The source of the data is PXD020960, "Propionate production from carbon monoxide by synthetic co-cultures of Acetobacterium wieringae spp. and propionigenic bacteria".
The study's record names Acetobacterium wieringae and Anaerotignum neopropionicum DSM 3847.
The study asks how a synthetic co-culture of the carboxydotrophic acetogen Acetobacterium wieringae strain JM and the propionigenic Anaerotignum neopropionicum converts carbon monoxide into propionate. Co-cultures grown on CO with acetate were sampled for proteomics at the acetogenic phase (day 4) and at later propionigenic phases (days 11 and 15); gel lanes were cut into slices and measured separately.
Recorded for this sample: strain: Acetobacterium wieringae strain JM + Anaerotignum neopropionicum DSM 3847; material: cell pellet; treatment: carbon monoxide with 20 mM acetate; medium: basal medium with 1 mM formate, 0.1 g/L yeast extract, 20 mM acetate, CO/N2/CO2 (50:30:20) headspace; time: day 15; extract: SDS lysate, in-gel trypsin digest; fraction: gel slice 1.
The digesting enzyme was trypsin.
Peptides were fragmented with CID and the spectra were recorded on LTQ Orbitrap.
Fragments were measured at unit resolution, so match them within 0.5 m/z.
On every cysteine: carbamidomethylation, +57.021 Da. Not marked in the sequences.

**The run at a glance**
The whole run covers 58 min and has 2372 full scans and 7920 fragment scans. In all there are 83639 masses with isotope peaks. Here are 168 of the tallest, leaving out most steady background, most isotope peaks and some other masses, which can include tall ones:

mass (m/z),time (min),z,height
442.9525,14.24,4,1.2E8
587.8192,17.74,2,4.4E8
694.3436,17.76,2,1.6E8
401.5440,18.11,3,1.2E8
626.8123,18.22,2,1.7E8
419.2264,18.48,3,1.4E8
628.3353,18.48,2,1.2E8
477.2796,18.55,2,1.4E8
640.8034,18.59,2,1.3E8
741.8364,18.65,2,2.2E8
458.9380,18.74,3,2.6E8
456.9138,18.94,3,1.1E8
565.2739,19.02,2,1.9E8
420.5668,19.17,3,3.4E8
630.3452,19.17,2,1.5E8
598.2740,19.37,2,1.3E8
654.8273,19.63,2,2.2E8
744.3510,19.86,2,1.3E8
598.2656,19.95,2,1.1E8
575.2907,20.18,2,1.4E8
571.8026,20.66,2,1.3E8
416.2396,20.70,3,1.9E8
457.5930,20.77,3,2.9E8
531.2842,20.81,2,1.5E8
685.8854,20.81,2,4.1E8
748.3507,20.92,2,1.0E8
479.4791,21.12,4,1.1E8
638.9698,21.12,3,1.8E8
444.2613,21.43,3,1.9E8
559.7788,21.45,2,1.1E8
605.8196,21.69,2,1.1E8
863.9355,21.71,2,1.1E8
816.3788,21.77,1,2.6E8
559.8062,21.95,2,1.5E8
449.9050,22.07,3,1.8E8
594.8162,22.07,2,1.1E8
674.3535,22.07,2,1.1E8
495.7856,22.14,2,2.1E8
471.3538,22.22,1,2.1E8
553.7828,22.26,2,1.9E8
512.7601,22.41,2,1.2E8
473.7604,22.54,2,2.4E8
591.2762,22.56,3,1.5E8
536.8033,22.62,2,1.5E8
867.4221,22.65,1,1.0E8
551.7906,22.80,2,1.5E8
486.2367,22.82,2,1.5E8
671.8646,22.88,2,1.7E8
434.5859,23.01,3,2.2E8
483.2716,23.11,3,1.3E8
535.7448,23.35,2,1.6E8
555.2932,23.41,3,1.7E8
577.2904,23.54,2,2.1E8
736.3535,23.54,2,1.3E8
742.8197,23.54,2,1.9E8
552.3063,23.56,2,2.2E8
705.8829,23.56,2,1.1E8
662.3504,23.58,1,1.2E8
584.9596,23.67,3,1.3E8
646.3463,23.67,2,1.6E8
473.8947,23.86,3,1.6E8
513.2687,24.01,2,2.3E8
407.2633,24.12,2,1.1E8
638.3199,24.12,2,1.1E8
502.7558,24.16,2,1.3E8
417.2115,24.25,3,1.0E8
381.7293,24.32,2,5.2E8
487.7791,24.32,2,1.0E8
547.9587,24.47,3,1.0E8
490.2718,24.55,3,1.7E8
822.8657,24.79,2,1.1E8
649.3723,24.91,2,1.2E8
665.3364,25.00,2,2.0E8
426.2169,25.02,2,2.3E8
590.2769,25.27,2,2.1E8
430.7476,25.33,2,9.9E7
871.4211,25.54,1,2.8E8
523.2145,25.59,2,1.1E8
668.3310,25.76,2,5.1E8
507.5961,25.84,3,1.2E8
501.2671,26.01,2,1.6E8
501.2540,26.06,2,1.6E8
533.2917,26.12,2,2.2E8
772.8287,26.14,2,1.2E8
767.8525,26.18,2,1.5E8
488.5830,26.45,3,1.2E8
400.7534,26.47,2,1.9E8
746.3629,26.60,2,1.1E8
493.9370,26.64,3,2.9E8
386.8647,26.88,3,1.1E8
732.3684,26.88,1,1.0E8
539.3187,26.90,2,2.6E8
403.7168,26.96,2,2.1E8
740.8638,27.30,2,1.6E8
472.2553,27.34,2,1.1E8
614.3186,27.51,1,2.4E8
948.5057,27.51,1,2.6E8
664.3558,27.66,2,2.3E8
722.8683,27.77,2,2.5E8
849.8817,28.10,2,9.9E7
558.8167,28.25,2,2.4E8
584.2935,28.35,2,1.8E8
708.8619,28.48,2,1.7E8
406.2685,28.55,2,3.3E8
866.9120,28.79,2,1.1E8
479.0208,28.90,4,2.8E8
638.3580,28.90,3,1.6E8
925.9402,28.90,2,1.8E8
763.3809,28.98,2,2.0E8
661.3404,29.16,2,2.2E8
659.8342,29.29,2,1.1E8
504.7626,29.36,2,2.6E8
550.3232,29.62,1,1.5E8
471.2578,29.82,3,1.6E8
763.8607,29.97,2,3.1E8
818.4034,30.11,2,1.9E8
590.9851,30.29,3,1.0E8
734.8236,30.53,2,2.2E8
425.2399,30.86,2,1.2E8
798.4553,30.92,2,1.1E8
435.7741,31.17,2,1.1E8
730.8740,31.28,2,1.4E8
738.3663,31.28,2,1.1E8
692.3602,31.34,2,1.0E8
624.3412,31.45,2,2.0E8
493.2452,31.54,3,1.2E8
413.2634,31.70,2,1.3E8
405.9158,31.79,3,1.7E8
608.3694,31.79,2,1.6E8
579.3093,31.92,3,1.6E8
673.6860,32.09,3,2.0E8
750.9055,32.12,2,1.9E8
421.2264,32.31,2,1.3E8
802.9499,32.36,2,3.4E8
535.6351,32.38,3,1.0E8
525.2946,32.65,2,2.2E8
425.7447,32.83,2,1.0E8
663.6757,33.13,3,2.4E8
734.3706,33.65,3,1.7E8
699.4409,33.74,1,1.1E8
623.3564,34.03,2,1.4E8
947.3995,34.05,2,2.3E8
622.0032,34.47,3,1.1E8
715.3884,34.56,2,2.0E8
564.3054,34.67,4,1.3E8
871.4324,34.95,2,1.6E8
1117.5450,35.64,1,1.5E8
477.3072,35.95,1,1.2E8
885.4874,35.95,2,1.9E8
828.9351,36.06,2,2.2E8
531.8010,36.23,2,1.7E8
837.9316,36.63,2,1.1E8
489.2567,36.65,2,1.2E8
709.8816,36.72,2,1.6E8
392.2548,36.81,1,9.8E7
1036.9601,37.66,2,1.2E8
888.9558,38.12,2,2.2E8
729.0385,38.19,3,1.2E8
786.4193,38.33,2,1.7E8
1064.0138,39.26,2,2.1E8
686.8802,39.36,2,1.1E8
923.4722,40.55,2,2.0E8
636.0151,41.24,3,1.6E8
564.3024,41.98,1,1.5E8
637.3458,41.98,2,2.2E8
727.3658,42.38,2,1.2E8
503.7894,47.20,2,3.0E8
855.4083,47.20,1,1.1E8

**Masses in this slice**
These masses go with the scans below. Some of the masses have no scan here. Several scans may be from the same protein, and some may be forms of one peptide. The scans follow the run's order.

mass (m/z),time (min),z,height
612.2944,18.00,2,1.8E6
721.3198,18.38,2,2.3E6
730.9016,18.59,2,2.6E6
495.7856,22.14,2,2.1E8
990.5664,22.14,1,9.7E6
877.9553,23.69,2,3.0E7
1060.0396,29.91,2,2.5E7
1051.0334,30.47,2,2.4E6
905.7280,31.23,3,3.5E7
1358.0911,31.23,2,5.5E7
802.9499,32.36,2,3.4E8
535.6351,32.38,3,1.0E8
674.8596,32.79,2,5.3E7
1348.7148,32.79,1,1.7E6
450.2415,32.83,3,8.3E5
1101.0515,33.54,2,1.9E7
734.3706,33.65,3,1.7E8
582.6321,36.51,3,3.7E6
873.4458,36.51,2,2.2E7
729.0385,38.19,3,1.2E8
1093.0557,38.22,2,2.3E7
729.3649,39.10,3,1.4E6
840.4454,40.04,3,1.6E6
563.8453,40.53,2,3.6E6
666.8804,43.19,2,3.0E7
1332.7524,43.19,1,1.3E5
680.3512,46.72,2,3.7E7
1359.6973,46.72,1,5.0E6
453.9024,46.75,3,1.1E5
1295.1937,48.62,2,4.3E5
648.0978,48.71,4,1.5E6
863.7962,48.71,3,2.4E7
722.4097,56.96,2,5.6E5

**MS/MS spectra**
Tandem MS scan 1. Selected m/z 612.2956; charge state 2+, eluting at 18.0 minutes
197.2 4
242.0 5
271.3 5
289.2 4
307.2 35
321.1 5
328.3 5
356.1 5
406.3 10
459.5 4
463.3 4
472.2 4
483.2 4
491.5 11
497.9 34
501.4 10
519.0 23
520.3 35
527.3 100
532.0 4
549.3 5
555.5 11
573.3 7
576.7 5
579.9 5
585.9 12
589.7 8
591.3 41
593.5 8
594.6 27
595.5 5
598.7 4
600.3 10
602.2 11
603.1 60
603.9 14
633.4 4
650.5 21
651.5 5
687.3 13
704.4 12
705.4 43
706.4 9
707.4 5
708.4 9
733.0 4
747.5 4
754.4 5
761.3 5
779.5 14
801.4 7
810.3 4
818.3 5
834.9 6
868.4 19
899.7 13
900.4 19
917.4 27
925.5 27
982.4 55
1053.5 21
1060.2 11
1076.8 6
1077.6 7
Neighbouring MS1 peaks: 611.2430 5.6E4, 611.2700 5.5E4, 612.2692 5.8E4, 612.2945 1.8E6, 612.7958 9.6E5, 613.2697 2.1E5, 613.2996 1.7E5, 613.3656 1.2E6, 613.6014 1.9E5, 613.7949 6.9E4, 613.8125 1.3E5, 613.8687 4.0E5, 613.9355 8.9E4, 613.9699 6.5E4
Annotation:
| m/z | ion |
|---|---|
| 307.2 | y2 |
| 406.3 | y3 |
| 520.3 | y4 |
| 591.3 | y5 |
| 705.4 | y6 |
| 868.4 | y7 |
| 925.5 | y8 |
| 463.3 | y8^2 |
| 982.4 | y9 |
| 1053.5 | y10 |
| 527.3 | y10^2 |
| 356.1 | b5 |
| 633.4 | b7 |
| 704.4 | b8 |
| 818.3 | b9 |
| 917.4 | b10 |
| 1077.6 | b11 |
| 289.2 | y2-18 |
| 573.3 | y5-18 |
| 801.4 | b9-17 |
| 900.4 | b10-17 |
| 271.3 | a4 |
| 328.3 | a5 |
| 687.3 | b8-17 or y6-18 |
| 603.1 | precursor-18^2 |
| 706.4 | y6 iso1 |
Likeliest peptide: GLAGGYNANVCK, 0.99
Protein: ATP synthase gamma chain (atpG, A0A1F2PFK0, Acetobacterium wieringae)

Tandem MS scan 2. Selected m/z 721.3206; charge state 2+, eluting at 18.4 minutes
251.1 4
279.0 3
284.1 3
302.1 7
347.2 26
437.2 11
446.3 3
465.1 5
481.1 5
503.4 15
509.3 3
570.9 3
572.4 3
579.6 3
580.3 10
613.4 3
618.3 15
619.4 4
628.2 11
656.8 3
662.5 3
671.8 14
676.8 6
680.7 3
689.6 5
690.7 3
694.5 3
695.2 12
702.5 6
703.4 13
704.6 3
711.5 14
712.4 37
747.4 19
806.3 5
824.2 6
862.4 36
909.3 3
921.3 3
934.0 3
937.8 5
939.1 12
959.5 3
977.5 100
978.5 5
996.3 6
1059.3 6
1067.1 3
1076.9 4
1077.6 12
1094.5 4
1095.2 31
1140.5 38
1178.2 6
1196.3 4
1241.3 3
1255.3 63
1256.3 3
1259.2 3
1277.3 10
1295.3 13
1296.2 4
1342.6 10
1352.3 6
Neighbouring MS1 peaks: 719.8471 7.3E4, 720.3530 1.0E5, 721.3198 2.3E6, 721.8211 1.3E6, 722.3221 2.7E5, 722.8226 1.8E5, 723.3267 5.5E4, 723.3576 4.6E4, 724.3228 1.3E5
Annotation:
| m/z | ion |
|---|---|
| 347.2 | y3 |
| 446.3 | y4 |
| 503.4 | y5 |
| 618.3 | y6 |
| 747.4 | y7 |
| 862.4 | y8 |
| 977.5 | y9 |
| 1140.5 | y10 |
| 570.9 | y10^2 |
| 1255.3 | y11 |
| 628.2 | y11^2 |
| 1342.6 | y12 |
| 671.8 | y12^2 |
| 302.1 | b3 |
| 465.1 | b4 |
| 580.3 | b5 |
| 695.2 | b6 |
| 824.2 | b7 |
| 939.1 | b8 |
| 996.3 | b9 |
| 1095.2 | b10 |
| 1196.3 | b11 |
| 1295.3 | b12 |
| 959.5 | y9-18 |
| 284.1 | b3-18 |
| 806.3 | b7-18 |
| 921.3 | b8-18 |
| 1277.3 | b12-18 |
| 437.2 | a4 |
| 712.4 | precursor-18^2 |
| 619.4 | y6 iso1 |
| 978.5 | y9 iso1 |
| 1256.3 | y11 iso1 |
| 1296.2 | b12 iso1 |
Likeliest peptide: VSDYDDEDGVTVK, 0.99
Protein: Copper amine oxidase-like N-terminal domain-containing protein (CLNEO_01590, A0A136WHZ4, Anaerotignum neopropionicum)

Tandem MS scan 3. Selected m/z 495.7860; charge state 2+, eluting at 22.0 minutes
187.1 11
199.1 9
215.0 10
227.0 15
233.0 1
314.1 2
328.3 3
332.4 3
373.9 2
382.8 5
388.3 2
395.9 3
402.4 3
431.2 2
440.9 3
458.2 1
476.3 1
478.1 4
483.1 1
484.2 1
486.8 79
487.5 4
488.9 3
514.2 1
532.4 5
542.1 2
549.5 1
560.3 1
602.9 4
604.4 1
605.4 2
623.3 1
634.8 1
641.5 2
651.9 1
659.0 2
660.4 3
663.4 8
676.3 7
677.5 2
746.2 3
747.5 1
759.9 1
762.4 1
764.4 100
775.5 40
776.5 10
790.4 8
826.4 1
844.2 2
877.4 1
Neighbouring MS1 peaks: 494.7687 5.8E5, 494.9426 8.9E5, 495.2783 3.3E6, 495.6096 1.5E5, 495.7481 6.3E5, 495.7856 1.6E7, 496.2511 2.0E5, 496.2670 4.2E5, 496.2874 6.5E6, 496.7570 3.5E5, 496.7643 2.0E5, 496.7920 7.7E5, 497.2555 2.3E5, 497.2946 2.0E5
Annotation:
| m/z | ion |
|---|---|
| 663.4 | y6 |
| 764.4 | y7 |
| 382.8 | y7^2 |
| 227.0 | b2 |
| 328.3 | b3 |
| 199.1 | a2 |
| 486.8 | precursor-18^2 |
Likeliest peptide: IITMTVGQK, 0.99
Protein: Copper amine oxidase-like N-terminal domain-containing protein (CLNEO_01590, A0A136WHZ4, Anaerotignum neopropionicum)

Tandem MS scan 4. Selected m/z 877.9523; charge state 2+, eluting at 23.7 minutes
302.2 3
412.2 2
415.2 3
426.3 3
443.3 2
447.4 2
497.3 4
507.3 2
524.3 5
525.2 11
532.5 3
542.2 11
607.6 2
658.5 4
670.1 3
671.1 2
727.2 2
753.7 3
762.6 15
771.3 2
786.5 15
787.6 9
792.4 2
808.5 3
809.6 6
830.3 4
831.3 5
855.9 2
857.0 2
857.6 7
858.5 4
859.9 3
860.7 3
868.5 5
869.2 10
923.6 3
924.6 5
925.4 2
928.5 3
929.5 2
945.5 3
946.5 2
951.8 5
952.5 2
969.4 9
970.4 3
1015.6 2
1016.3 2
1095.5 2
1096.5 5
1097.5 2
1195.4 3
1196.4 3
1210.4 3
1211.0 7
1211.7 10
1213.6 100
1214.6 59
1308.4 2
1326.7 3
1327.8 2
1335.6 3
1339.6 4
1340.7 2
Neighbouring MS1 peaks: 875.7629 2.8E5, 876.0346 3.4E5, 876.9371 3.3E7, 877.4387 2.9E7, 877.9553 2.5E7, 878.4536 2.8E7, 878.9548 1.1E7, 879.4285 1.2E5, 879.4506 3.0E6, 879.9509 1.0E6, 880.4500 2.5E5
Annotation:
| m/z | ion |
|---|---|
| 786.5 | y7 |
| 857.6 | y8 |
| 928.5 | y9 |
| 1213.6 | y12 |
| 1326.7 | y13 |
| 542.2 | b6 |
| 969.4 | b11 |
| 762.6 | y16-18^2 |
| 412.2 | b5-17 |
| 524.3 | b6-18 |
| 525.2 | b6-17 |
| 952.5 | b11-17 |
| 869.2 | precursor-18^2 |
| 787.6 | y7 iso1 |
| 858.5 | y8 iso1 |
| 929.5 | y9 iso1 |
| 970.4 | b11 iso1 |
| 1214.6 | y12 iso1 |
| 1327.8 | y13 iso1 |
Likeliest peptide: VNGSAIPTSAAPEITNGR, 0.99
Protein: Copper amine oxidase-like N-terminal domain-containing protein (CLNEO_01590, A0A136WHZ4, Anaerotignum neopropionicum)

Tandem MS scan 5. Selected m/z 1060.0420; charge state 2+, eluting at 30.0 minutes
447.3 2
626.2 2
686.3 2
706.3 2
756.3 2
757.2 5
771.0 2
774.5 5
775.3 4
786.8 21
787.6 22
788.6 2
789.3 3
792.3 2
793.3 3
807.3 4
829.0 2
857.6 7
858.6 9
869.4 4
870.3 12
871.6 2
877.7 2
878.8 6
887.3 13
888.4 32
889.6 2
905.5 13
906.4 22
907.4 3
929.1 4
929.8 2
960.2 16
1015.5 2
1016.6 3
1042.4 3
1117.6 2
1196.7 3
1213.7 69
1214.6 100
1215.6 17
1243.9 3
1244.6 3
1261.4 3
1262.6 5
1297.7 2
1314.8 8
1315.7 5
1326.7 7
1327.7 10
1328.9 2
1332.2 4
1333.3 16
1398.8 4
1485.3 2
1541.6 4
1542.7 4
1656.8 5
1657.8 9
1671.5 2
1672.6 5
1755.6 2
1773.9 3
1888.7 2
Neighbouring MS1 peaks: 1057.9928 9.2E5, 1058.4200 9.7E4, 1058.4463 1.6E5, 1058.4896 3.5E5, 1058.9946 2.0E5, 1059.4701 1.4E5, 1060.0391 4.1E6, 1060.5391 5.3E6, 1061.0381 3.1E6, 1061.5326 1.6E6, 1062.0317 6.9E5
Annotation: nothing assigned
Likeliest peptide: not identified

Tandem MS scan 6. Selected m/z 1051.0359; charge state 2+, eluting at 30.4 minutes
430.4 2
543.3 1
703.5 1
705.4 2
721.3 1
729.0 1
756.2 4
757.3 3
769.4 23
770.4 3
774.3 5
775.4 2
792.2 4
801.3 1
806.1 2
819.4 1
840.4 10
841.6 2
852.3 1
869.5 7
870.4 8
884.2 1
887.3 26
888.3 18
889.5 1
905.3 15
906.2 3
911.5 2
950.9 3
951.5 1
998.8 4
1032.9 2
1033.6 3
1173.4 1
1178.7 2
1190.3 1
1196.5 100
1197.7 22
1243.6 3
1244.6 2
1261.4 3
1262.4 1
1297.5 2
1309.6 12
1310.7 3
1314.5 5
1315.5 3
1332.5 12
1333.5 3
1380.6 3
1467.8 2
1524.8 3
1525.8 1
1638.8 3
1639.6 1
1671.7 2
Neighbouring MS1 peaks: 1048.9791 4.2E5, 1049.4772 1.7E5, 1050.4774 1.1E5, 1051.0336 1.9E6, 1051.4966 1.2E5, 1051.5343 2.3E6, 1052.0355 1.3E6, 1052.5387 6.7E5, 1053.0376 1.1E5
Annotation:
| m/z | ion |
|---|---|
| 543.3 | y5 |
| 769.4 | y7 |
| 840.4 | y8 |
| 1196.5 | y12 |
| 1309.6 | y13 |
| 1380.6 | y14 |
| 1524.8 | y16 |
| 1638.8 | y17 |
| 869.5 | y18^2 |
| 950.9 | y19^2 |
| 792.2 | b8 |
| 905.3 | b9 |
| 1261.4 | b13 |
| 1332.5 | b14 |
| 774.3 | b8-18 |
| 887.3 | b9-18 |
| 1243.6 | b13-18 |
| 1314.5 | b14-18 |
| 770.4 | y7 iso1 |
| 841.6 | y8 iso1 |
| 906.2 | b9 iso1 |
| 1197.7 | y12 iso1 |
| 1262.4 | b13 iso1 |
| 1310.7 | y13 iso1 |
| 1333.5 | b14 iso1 |
| 1525.8 | y16 iso1 |
Likeliest peptide: TVYVNGSAIPTSAAPEITN[-17.0265]GR, 0.60
Protein: Copper amine oxidase-like N-terminal domain-containing protein (CLNEO_01590, A0A136WHZ4, Anaerotignum neopropionicum), if the peptide is right

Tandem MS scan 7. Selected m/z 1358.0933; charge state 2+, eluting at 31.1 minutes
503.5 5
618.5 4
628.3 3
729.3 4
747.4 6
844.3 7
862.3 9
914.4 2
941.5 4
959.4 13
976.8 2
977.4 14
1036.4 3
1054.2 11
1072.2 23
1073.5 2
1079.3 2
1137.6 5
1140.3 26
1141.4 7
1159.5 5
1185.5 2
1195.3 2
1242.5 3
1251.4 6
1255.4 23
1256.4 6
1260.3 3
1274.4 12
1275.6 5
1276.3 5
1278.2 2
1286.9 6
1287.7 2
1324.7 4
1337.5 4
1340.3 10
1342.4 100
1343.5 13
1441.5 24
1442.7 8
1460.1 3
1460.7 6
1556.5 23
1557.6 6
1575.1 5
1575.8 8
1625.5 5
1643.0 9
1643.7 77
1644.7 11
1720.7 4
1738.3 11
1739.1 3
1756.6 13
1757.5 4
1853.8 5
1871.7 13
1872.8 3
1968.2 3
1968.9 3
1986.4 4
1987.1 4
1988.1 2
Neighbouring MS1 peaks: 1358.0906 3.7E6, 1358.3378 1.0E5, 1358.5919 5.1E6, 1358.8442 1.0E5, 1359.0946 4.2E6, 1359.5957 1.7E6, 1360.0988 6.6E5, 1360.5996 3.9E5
Against scan 2, this peptide measures about 1273.55 Da heavier. The peaks in common include that scan's y7, y8, y9, y10, y11 and y12.
Annotation:
| m/z | ion |
|---|---|
| 747.4 | y7 |
| 862.3 | y8 |
| 977.4 | y9 |
| 1140.3 | y10 |
| 1255.4 | y11 |
| 1342.4 | y12 |
| 1441.5 | y13 |
| 1556.5 | y14 |
| 1643.7 | y15 |
| 1756.6 | y16 |
| 1871.7 | y17 |
| 1137.6 | y21^2 |
| 1251.4 | y23^2 |
| 1286.9 | y24^2 |
| 628.3 | b7 |
| 1072.2 | b11 |
| 1159.5 | b12 |
| 1274.4 | b13 |
| 1460.7 | b15 |
| 1625.5 | y15-18 |
| 941.5 | b10-18 |
| 1054.2 | b11-18 |
| 1720.7 | b17-18 |
| 959.4 | b10 or y9-18 |
| 1275.6 | b13 iso1 |
| 1343.5 | y12 iso1 |
| 1644.7 | y15 iso1 |
| 1757.5 | y16 iso1 |
| 1872.8 | y17 iso1 |
Likeliest peptide: AAALDADTDDISDVSDYDDEDGVTVK, 0.99
Protein: Copper amine oxidase-like N-terminal domain-containing protein (CLNEO_01590, A0A136WHZ4, Anaerotignum neopropionicum)

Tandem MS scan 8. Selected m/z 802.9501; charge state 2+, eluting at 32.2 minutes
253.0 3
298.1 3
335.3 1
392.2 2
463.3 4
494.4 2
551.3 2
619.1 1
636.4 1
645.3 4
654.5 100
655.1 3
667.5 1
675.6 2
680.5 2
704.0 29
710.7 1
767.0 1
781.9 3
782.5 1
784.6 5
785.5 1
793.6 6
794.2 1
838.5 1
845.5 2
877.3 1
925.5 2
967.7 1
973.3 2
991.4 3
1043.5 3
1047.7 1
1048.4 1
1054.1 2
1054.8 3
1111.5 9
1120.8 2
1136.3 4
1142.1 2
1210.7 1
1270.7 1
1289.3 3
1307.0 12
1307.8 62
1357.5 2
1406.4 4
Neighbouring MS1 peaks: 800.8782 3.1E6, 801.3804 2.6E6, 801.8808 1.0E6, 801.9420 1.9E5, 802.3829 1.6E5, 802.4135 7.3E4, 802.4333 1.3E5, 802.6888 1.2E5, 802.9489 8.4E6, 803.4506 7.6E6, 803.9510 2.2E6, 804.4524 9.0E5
Annotation:
| m/z | ion |
|---|---|
| 463.3 | y5 |
| 925.5 | y9 |
| 1054.8 | y10 |
| 1111.5 | y11 |
| 1307.8 | y13 |
| 654.5 | y13^2 |
| 704.0 | y14^2 |
| 298.1 | b3 |
| 680.5 | b7 |
| 1043.5 | b10 |
| 1270.7 | b13 |
| 645.3 | y13-18^2 |
Likeliest peptide: VVVPVGESYLVAGSTK, 0.99
Protein: Copper amine oxidase-like N-terminal domain-containing protein (CLNEO_01590, A0A136WHZ4, Anaerotignum neopropionicum)

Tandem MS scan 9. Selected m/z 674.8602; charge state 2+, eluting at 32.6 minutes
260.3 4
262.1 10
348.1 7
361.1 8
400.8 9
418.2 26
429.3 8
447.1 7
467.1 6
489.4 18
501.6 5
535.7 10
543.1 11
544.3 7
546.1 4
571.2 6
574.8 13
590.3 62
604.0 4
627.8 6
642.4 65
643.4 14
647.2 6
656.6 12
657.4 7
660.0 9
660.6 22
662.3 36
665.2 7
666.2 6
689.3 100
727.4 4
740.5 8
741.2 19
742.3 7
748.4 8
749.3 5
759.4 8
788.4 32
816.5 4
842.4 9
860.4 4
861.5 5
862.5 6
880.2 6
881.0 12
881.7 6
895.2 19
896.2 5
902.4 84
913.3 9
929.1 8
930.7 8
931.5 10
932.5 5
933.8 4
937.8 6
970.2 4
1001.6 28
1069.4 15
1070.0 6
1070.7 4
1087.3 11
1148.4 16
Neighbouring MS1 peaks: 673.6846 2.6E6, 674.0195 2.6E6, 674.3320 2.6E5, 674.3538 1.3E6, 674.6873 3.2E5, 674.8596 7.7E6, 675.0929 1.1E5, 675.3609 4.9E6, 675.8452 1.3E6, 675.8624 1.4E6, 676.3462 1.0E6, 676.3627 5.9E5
Annotation:
| m/z | ion |
|---|---|
| 262.1 | y2 |
| 361.1 | y3 |
| 418.2 | y4 |
| 489.4 | y5 |
| 590.3 | y6 |
| 689.3 | y7 |
| 788.4 | y8 |
| 902.4 | y9 |
| 1001.6 | y10 |
| 1148.4 | y11 |
| 574.8 | y11^2 |
| 348.1 | b3 |
| 447.1 | b4 |
| 759.4 | b7 |
| 860.4 | b8 |
| 931.5 | b9 |
| 429.3 | b4-18 |
| 543.1 | b5-18 |
| 544.3 | b5-17 |
| 642.4 | b6-18 |
| 842.4 | b8-18 |
| 1069.4 | b11-18 |
| 1070.7 | b11-17 |
| 932.5 | b9 iso1 |
Likeliest peptide: EAFVNVVTAGVDK, 0.99
Protein: Copper amine oxidase-like N-terminal domain-containing protein (CLNEO_01590, A0A136WHZ4, Anaerotignum neopropionicum)

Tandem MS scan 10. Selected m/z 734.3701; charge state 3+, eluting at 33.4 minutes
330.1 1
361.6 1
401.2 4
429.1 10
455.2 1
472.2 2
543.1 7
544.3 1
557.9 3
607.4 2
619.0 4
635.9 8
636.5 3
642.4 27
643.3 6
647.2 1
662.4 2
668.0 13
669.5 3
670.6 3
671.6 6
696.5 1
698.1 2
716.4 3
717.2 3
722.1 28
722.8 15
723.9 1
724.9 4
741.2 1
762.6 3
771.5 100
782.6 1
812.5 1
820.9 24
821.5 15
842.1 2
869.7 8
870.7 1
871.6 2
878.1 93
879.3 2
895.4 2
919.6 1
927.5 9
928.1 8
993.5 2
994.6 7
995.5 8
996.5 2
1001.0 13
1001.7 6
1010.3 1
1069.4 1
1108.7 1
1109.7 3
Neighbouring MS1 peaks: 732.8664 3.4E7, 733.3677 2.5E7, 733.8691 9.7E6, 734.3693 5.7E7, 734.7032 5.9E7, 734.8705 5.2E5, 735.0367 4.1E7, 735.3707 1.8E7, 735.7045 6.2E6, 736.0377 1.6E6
Annotation:
| m/z | ion |
|---|---|
| 557.9 | y9^2 |
| 607.4 | y10^2 |
| 635.9 | y11^2 |
| 671.6 | y12^2 |
| 722.1 | y13^2 |
| 771.5 | y14^2 |
| 820.9 | y15^2 |
| 878.1 | y16^2 |
| 1001.0 | y18^2 |
| 668.0 | y18^3 |
| 722.8 | b14^2 |
| 429.1 | b4-18 |
| 642.4 | b6-18 |
Likeliest peptide: EAFVNVVTAGVDKNNM[+15.9949]FTTK, 0.99
Protein: Copper amine oxidase-like N-terminal domain-containing protein (CLNEO_01590, A0A136WHZ4, Anaerotignum neopropionicum)

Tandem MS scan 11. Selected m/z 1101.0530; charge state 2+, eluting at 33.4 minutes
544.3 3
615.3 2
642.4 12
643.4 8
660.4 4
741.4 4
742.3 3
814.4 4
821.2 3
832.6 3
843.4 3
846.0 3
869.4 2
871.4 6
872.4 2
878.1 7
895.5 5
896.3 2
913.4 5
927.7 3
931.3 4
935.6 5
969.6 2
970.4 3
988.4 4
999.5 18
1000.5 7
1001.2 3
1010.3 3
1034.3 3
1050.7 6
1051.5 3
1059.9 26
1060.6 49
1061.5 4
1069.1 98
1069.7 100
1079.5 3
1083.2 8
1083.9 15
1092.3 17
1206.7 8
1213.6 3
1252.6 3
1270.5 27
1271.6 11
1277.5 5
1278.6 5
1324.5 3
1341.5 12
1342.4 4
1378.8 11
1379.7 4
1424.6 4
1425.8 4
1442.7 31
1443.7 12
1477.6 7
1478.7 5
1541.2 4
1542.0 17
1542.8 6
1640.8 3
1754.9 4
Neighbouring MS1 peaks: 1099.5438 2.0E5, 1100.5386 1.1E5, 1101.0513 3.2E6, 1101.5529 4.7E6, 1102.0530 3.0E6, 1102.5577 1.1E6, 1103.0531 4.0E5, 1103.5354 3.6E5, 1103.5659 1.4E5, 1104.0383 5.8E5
Relative to scan 9, this peptide measures about 852.39 Da heavier. Recurring here: scan 9's b9. Moved by the same mass: scan 9's y3 to 1213.6 (y10 here), y4 to 1270.5 (y11 here), y5 to 1341.5 (y12 here), y6 to 1442.7 (y13 here), y7 to 1542.0 (y14 here).
Annotation:
| m/z | ion |
|---|---|
| 871.4 | y7 |
| 999.5 | y8 |
| 1213.6 | y10 |
| 1270.5 | y11 |
| 1341.5 | y12 |
| 1442.7 | y13 |
| 1542.0 | y14 |
| 1640.8 | y15 |
| 1754.9 | y16 |
| 878.1 | y16^2 |
| 1001.2 | y18^2 |
| 660.4 | b6 |
| 931.3 | b9 |
| 988.4 | b10 |
| 1252.6 | y11-18 |
| 1324.5 | y12-17 |
| 1424.6 | y13-18 |
| 544.3 | b5-17 |
| 642.4 | b6-18 |
| 741.4 | b7-18 |
| 843.4 | b8-17 |
| 913.4 | b9-18 |
| 970.4 | b10-18 |
| 1069.7 | b11-18 |
| 1092.3 | precursor-18^2 |
| 872.4 | y7 iso1 |
| 1000.5 | y8 iso1 |
| 1271.6 | y11 iso1 |
| 1342.4 | y12 iso1 |
| 1443.7 | y13 iso1 |
| 1542.8 | y14 iso1 |
Likeliest peptide: EAFVNVVTAGVDKNNM[+15.9949]FTTK, 0.99
Protein: Copper amine oxidase-like N-terminal domain-containing protein (CLNEO_01590, A0A136WHZ4, Anaerotignum neopropionicum)

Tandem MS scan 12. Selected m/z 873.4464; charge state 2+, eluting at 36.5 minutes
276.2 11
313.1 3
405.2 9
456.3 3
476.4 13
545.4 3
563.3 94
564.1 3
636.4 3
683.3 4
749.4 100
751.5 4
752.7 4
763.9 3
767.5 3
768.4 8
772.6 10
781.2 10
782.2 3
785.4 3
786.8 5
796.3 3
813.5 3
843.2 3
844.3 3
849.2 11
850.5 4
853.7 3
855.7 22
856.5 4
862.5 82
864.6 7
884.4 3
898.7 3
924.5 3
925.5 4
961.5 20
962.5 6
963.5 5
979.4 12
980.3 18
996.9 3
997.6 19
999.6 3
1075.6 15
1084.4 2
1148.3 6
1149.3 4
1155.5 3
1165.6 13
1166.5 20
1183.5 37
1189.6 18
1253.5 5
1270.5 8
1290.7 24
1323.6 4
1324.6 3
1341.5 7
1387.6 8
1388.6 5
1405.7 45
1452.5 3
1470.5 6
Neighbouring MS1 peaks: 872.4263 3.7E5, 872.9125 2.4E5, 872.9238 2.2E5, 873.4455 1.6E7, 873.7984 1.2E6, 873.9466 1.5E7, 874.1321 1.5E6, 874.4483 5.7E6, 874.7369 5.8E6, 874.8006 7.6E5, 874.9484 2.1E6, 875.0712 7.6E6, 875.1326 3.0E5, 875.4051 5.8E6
Annotation:
| m/z | ion |
|---|---|
| 276.2 | y2 |
| 405.2 | y3 |
| 476.4 | y4 |
| 563.3 | y5 |
| 749.4 | y6 |
| 862.5 | y7 |
| 961.5 | y8 |
| 1075.6 | y9 |
| 1189.6 | y10 |
| 1290.7 | y11 |
| 1405.7 | y12 |
| 781.2 | y14^2 |
| 456.3 | b5 |
| 785.4 | b8 |
| 884.4 | b9 |
| 997.6 | b10 |
| 1183.5 | b11 |
| 772.6 | y14-18^2 |
| 768.4 | b8-17 |
| 979.4 | b10-18 |
| 1165.6 | b11-18 |
| 864.6 | precursor-18^2 |
| 962.5 | y8 iso1 |
Likeliest peptide: ALGVDTNNVLWSAETR, 0.99
Protein: Copper amine oxidase-like N-terminal domain-containing protein (CLNEO_01590, A0A136WHZ4, Anaerotignum neopropionicum)

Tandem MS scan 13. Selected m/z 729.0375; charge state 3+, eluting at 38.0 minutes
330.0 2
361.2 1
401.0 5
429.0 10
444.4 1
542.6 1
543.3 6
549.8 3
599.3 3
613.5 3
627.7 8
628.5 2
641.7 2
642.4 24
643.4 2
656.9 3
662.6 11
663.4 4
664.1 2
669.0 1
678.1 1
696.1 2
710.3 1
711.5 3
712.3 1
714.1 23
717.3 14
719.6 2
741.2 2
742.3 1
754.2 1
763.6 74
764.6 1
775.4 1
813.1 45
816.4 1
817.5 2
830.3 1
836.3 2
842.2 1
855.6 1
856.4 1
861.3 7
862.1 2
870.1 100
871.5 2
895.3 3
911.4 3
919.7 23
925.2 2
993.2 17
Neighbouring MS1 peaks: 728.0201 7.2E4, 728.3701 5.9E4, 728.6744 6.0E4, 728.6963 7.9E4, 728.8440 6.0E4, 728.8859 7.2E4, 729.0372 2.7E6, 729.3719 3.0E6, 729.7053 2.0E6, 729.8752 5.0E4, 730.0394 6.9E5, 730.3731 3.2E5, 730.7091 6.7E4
Against scan 10, this peptide measures about 16.00 Da lighter. Moved by the same mass, divided by the ion's charge: scan 10's y9^2 to 549.8, y10^2 to 599.3, y11^2 to 627.7, y14^2 to 763.6, y15^2 to 813.1.
Annotation:
| m/z | ion |
|---|---|
| 741.2 | y6 |
| 549.8 | y9^2 |
| 599.3 | y10^2 |
| 627.7 | y11^2 |
| 763.6 | y14^2 |
| 813.1 | y15^2 |
| 870.1 | y16^2 |
| 919.7 | y17^2 |
| 613.5 | y17^3 |
| 993.2 | y18^2 |
| 662.6 | y18^3 |
| 543.3 | b5-18 |
| 642.4 | b6-18 |
| 714.1 | y13^2 or b14-18^2 |
| 643.4 | b6-18 iso1 |
| 742.3 | y6 iso1 |
Likeliest peptide: EAFVNVVTAGVDKNNMFTTK, 0.99
Protein: Copper amine oxidase-like N-terminal domain-containing protein (CLNEO_01590, A0A136WHZ4, Anaerotignum neopropionicum)

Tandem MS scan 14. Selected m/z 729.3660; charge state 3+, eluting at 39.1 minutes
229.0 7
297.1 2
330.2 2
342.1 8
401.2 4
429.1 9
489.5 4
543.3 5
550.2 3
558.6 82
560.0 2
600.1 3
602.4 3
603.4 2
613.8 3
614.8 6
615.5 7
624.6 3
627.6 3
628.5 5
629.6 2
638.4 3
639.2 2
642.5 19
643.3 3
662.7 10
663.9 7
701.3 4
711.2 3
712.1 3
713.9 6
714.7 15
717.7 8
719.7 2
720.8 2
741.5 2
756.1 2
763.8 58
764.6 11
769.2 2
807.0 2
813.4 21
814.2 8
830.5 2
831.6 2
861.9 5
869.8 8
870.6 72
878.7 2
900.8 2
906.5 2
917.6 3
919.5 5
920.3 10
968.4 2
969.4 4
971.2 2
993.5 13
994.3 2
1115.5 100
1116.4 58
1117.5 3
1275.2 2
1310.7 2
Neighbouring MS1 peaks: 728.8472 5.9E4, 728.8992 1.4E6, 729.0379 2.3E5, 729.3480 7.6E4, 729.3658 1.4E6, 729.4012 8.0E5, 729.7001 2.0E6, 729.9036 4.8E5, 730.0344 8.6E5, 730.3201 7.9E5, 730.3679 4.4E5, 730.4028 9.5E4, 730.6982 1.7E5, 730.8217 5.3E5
Annotation:
| m/z | ion |
|---|---|
| 550.2 | y9^2 |
| 600.1 | y10^2 |
| 628.5 | y11^2 |
| 763.8 | y14^2 |
| 813.4 | y15^2 |
| 870.6 | y16^2 |
| 920.3 | y17^2 |
| 613.8 | y17^3 |
| 993.5 | y18^2 |
| 662.7 | y18^3 |
| 919.5 | b17^2 |
| 543.3 | b5-18 |
| 642.5 | b6-18 |
| 429.1 | b4-18 or y7^2 |
| 714.7 | y13^2 or b14-18^2 |
Likeliest peptide: EAFVNVVTAGVDKN[+0.9840]NMFTTK, 0.45 or EAFVNVVTAGVDKNN[+0.9840]MFTTK, 0.45
Too few site-determining ions to place the modification firmly.
Protein: Copper amine oxidase-like N-terminal domain-containing protein (CLNEO_01590, A0A136WHZ4, Anaerotignum neopropionicum)

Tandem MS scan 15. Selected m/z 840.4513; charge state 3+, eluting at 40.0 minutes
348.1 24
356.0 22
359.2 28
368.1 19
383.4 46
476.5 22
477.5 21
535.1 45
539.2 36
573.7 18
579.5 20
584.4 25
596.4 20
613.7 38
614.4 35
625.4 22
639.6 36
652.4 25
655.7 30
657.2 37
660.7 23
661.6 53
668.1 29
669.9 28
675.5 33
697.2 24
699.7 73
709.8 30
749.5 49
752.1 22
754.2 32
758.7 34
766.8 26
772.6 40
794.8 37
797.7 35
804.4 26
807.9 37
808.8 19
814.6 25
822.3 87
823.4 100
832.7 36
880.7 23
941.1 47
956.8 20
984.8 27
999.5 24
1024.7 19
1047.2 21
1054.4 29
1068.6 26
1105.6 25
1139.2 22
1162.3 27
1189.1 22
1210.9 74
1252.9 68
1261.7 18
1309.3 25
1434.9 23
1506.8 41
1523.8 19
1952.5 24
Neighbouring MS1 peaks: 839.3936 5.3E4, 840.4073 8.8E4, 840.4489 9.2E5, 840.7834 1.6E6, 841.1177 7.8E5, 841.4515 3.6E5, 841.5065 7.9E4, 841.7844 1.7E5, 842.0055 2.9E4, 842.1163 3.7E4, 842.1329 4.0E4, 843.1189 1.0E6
Annotation: nothing assigned
Likeliest peptide: no peptide assigned

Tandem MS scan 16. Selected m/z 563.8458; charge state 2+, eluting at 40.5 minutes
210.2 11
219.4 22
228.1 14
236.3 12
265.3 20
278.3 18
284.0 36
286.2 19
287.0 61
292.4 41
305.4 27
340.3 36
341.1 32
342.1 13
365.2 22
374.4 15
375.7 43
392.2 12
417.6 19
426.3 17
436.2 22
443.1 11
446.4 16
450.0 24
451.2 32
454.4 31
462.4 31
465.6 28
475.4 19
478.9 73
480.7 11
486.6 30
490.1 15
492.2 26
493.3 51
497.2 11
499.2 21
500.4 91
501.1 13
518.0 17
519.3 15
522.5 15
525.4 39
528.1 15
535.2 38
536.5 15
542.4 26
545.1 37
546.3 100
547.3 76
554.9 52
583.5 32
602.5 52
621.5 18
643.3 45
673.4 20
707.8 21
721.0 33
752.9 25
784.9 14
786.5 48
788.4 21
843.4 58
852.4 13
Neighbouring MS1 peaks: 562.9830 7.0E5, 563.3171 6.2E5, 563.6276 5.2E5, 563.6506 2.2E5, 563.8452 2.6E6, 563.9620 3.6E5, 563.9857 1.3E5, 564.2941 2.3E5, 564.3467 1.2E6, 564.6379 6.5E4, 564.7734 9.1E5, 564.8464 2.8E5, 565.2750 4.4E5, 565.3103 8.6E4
Annotation:
| m/z | ion |
|---|---|
| 374.4 | y3 |
| 602.5 | y5 |
| 673.4 | y6 |
| 786.5 | y7 |
| 843.4 | y8 |
| 478.9 | y9^2 |
| 284.0 | b3 |
| 454.4 | b5 |
| 525.4 | b6 |
| 554.9 | precursor-18^2 |
Likeliest peptide: AVLGLADLNLK, 0.99
Protein: Anaerobic nitric oxide reductase flavorubredoxin (norV, A0A136WGR4, Anaerotignum neopropionicum)

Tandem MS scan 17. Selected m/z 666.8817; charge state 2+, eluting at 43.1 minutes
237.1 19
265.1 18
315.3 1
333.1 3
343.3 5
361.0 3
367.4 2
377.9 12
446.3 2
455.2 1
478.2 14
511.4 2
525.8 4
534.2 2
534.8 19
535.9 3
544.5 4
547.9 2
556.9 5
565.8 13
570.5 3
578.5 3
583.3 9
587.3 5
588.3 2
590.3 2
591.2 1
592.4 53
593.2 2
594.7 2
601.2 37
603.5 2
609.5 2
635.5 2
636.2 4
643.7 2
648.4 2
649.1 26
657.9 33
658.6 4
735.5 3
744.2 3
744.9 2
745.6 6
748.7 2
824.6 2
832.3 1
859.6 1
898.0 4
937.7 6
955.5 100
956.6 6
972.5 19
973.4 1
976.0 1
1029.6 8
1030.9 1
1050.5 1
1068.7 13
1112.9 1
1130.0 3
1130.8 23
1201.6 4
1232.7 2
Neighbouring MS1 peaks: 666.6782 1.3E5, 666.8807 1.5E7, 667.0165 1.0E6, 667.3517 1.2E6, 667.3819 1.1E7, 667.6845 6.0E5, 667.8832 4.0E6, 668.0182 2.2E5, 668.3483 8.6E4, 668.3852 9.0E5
Annotation:
| m/z | ion |
|---|---|
| 955.5 | y9 |
| 1068.7 | y10 |
| 534.8 | y10^2 |
| 265.1 | b2 |
| 588.3 | b5 |
| 972.5 | b8 |
| 1029.6 | b9 |
| 1130.8 | b10 |
| 565.8 | b10^2 |
| 1201.6 | b11 |
| 601.2 | b11^2 |
| 343.3 | y4-18 |
| 937.7 | y9-18 |
| 525.8 | y10-18^2 |
| 570.5 | b5-18 |
| 592.4 | b11-18^2 |
| 237.1 | a2 |
| 657.9 | precursor-18^2 |
| 956.6 | y9 iso1 |
| 973.4 | b8 iso1 |
Likeliest peptide: TYLPLRDLGTAL, 0.99
Protein: Copper amine oxidase-like N-terminal domain-containing protein (CLNEO_01590, A0A136WHZ4, Anaerotignum neopropionicum)

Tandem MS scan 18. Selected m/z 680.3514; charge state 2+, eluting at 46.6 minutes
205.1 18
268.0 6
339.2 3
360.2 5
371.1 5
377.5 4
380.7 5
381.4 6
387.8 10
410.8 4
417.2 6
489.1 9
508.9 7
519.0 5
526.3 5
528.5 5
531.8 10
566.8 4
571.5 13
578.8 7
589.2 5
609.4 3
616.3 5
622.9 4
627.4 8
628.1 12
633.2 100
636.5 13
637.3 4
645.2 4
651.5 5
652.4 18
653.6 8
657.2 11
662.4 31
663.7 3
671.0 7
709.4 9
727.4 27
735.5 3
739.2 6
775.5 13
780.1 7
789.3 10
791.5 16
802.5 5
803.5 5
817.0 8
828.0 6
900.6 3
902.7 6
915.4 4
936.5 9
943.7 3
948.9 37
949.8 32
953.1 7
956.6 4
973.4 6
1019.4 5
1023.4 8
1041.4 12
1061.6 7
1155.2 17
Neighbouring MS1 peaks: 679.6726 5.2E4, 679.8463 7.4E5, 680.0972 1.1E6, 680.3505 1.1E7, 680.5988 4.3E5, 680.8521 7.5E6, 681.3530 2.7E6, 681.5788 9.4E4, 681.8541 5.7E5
Annotation:
| m/z | ion |
|---|---|
| 205.1 | y1 |
| 633.2 | y5 |
| 789.3 | y7 |
| 973.4 | y9 |
| 628.1 | b7 |
| 727.4 | b8 |
| 1041.4 | b11 |
| 616.3 | y5-17 |
| 268.0 | b3-18 |
| 709.4 | b8-18 |
| 1023.4 | b11-18 |
Likeliest peptide: DLGTALGVTNVNW, 0.99
Protein: Copper amine oxidase-like N-terminal domain-containing protein (CLNEO_01590, A0A136WHZ4, Anaerotignum neopropionicum)

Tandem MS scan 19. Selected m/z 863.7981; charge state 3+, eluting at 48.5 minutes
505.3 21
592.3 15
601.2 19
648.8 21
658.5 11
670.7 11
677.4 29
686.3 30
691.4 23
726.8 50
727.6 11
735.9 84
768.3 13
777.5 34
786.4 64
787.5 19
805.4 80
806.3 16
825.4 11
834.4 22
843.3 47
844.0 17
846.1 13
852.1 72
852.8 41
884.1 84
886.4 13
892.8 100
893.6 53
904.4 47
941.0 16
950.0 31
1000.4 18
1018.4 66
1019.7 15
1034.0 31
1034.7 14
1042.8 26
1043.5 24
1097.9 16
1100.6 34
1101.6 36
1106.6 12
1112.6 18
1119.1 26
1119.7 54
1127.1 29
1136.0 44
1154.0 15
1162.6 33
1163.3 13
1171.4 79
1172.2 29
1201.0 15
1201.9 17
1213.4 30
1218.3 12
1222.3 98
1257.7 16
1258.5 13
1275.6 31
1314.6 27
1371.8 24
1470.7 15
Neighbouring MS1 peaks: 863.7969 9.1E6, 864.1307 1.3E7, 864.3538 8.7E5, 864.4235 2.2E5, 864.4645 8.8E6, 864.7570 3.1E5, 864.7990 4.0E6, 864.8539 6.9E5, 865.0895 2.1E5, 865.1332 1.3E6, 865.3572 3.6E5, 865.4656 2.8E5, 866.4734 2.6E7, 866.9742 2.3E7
Annotation:
| m/z | ion |
|---|---|
| 505.3 | y5 |
| 691.4 | y6 |
| 805.4 | y7 |
| 904.4 | y8 |
| 1018.4 | y9 |
| 1119.7 | y10 |
| 1275.6 | y12 |
| 1106.6 | y21^2 |
| 1163.3 | y22^2 |
| 1371.8 | b13 |
| 1470.7 | b14 |
| 735.9 | b14^2 |
| 786.4 | b15^2 |
| 843.3 | b16^2 |
| 892.8 | b17^2 |
| 950.0 | b18^2 |
| 1043.5 | b19^2 |
| 1100.6 | b20^2 |
| 1136.0 | b21^2 |
| 1171.4 | b22^2 |
| 1222.3 | b23^2 |
| 886.4 | y8-18 |
| 1112.6 | b10-18 |
| 648.8 | b12-18^2 |
| 677.4 | b13-18^2 |
| 777.5 | b15-18^2 |
| 834.4 | b16-18^2 |
| 884.1 | b17-18^2 |
| 941.0 | b18-18^2 |
| 1034.0 | b19-18^2 |
| 1127.1 | b21-18^2 |
| 1213.4 | b23-18^2 |
| 806.3 | y7 iso1 |
Likeliest peptide: TYLPLRDLGTALGVTNVNWDAATK, 0.99
Protein: Copper amine oxidase-like N-terminal domain-containing protein (CLNEO_01590, A0A136WHZ4, Anaerotignum neopropionicum)

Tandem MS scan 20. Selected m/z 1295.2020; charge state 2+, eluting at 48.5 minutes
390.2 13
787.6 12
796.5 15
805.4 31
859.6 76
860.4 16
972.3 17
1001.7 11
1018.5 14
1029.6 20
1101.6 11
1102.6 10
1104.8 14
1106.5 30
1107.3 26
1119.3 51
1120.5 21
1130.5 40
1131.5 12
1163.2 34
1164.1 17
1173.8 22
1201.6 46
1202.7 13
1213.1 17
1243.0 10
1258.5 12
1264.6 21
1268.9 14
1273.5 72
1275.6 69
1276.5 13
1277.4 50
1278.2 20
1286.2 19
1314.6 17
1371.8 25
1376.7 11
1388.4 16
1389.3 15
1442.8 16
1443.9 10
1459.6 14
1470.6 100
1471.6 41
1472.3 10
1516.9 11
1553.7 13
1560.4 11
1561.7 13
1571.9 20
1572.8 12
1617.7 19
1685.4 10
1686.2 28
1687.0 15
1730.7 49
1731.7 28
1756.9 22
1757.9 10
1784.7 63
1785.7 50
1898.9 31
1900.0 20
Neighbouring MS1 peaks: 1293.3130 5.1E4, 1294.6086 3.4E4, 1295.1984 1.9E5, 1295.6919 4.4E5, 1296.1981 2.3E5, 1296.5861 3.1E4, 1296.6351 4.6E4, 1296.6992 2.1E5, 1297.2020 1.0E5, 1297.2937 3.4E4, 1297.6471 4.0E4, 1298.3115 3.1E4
The same neutral mass as scan 19, at another charge and at about the same time. Recurring here: scan 19's b13, b14, y7, y9, y10, y12, y21^2 and y22^2.
Annotation:
| m/z | ion |
|---|---|
| 390.2 | y4 |
| 805.4 | y7 |
| 1018.5 | y9 |
| 1119.3 | y10 |
| 1275.6 | y12 |
| 1459.6 | y14 |
| 1617.7 | y16 |
| 1730.7 | y17 |
| 1106.5 | y21^2 |
| 1163.2 | y22^2 |
| 859.6 | b7 |
| 1029.6 | b9 |
| 1130.5 | b10 |
| 1201.6 | b11 |
| 1314.6 | b12 |
| 1371.8 | b13 |
| 1470.6 | b14 |
| 1571.9 | b15 |
| 1784.7 | b17 |
| 1898.9 | b18 |
| 1101.6 | y10-18 |
| 1173.8 | a11 |
| 1001.7 | y19^2 or a9 |
| 1442.8 | y14-17 or a14 |
| 1286.2 | precursor-18^2 |
| 860.4 | b7 iso1 |
| 1131.5 | b10 iso1 |
| 1202.7 | b11 iso1 |
| 1276.5 | y12 iso1 |
| 1471.6 | b14 iso1 |
| 1572.8 | b15 iso1 |
| 1731.7 | y17 iso1 |
| 1785.7 | b17 iso1 |
| 1900.0 | b18 iso1 |
Likeliest peptide: TYLPLRDLGTALGVTNVNWDAATK, 0.90
Protein: Copper amine oxidase-like N-terminal domain-containing protein (CLNEO_01590, A0A136WHZ4, Anaerotignum neopropionicum)

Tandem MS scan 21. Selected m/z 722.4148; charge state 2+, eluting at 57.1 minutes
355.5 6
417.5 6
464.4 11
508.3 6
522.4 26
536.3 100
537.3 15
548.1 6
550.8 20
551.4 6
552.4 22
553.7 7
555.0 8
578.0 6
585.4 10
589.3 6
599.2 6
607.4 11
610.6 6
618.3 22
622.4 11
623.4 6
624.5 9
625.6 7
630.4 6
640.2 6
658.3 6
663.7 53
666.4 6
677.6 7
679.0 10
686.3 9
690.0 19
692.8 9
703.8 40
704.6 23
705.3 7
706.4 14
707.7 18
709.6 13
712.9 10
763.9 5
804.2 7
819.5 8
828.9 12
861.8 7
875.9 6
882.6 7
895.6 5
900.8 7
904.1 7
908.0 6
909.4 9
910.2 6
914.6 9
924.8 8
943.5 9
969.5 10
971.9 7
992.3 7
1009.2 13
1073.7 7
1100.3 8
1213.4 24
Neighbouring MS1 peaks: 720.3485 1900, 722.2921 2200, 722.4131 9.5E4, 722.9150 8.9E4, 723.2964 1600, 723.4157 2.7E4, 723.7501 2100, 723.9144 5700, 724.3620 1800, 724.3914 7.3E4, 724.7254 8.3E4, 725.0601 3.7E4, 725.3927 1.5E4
Annotation: nothing assigned
Likeliest peptide: unknown

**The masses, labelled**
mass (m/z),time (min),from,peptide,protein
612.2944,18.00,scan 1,GLAGGYNANVCK,atpG
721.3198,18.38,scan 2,VSDYDDEDGVTVK,Copper amine oxidase-like N-terminal domain-containing protein (A0A136WHZ4)
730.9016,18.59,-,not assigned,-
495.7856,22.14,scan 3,IITMTVGQK,Copper amine oxidase-like N-terminal domain-containing protein (A0A136WHZ4)
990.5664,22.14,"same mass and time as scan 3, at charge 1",IITMTVGQK,Copper amine oxidase-like N-terminal domain-containing protein (A0A136WHZ4)
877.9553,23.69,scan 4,VNGSAIPTSAAPEITNGR,Copper amine oxidase-like N-terminal domain-containing protein (A0A136WHZ4)
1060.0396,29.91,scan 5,not assigned,-
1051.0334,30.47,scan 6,TVYVNGSAIPTSAAPEITN[-17.0265]GR (uncertain),"Copper amine oxidase-like N-terminal domain-containing protein (A0A136WHZ4), if the peptide is right"
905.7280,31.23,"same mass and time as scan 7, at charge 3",AAALDADTDDISDVSDYDDEDGVTVK,Copper amine oxidase-like N-terminal domain-containing protein (A0A136WHZ4)
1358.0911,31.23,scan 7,AAALDADTDDISDVSDYDDEDGVTVK,Copper amine oxidase-like N-terminal domain-containing protein (A0A136WHZ4)
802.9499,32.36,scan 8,VVVPVGESYLVAGSTK,Copper amine oxidase-like N-terminal domain-containing protein (A0A136WHZ4)
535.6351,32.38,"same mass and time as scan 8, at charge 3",VVVPVGESYLVAGSTK,Copper amine oxidase-like N-terminal domain-containing protein (A0A136WHZ4)
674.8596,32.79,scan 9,EAFVNVVTAGVDK,Copper amine oxidase-like N-terminal domain-containing protein (A0A136WHZ4)
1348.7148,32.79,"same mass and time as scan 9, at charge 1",EAFVNVVTAGVDK,Copper amine oxidase-like N-terminal domain-containing protein (A0A136WHZ4)
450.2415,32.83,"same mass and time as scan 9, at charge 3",EAFVNVVTAGVDK,Copper amine oxidase-like N-terminal domain-containing protein (A0A136WHZ4)
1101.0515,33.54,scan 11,EAFVNVVTAGVDKNNM[+15.9949]FTTK,Copper amine oxidase-like N-terminal domain-containing protein (A0A136WHZ4)
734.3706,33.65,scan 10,EAFVNVVTAGVDKNNM[+15.9949]FTTK,Copper amine oxidase-like N-terminal domain-containing protein (A0A136WHZ4)
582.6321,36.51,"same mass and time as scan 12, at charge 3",ALGVDTNNVLWSAETR,Copper amine oxidase-like N-terminal domain-containing protein (A0A136WHZ4)
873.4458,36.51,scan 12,ALGVDTNNVLWSAETR,Copper amine oxidase-like N-terminal domain-containing protein (A0A136WHZ4)
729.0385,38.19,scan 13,EAFVNVVTAGVDKNNMFTTK,Copper amine oxidase-like N-terminal domain-containing protein (A0A136WHZ4)
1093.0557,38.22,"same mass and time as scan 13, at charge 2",EAFVNVVTAGVDKNNMFTTK,Copper amine oxidase-like N-terminal domain-containing protein (A0A136WHZ4)
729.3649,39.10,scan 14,EAFVNVVTAGVDKN[+0.9840]NMFTTK (site uncertain),Copper amine oxidase-like N-terminal domain-containing protein (A0A136WHZ4)
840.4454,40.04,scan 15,not assigned,-
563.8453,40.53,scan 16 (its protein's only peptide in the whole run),AVLGLADLNLK,norV (rests on one peptide)
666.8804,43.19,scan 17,TYLPLRDLGTAL,Copper amine oxidase-like N-terminal domain-containing protein (A0A136WHZ4)
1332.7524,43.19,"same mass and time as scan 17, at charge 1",TYLPLRDLGTAL,Copper amine oxidase-like N-terminal domain-containing protein (A0A136WHZ4)
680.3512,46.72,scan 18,DLGTALGVTNVNW,Copper amine oxidase-like N-terminal domain-containing protein (A0A136WHZ4)
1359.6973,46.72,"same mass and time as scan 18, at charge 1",DLGTALGVTNVNW,Copper amine oxidase-like N-terminal domain-containing protein (A0A136WHZ4)
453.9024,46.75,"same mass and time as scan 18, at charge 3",DLGTALGVTNVNW,Copper amine oxidase-like N-terminal domain-containing protein (A0A136WHZ4)
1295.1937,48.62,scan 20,TYLPLRDLGTALGVTNVNWDAATK,Copper amine oxidase-like N-terminal domain-containing protein (A0A136WHZ4)
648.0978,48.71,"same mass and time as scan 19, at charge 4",TYLPLRDLGTALGVTNVNWDAATK,Copper amine oxidase-like N-terminal domain-containing protein (A0A136WHZ4)
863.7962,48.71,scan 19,TYLPLRDLGTALGVTNVNWDAATK,Copper amine oxidase-like N-terminal domain-containing protein (A0A136WHZ4)
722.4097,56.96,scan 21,not assigned,-

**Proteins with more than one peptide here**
- Scans 2, 3, 4, 7, 8, 9, 10, 11, 12, 13, 14, 17, 18, 19 and 20: 11 peptides of Copper amine oxidase-like N-terminal domain-containing protein (CLNEO_01590, A0A136WHZ4, Anaerotignum neopropionicum). These scans cover residues 633-694, 719-734, 744-752 and 756-797 of its 802 residues. Scan 6 may belong here too.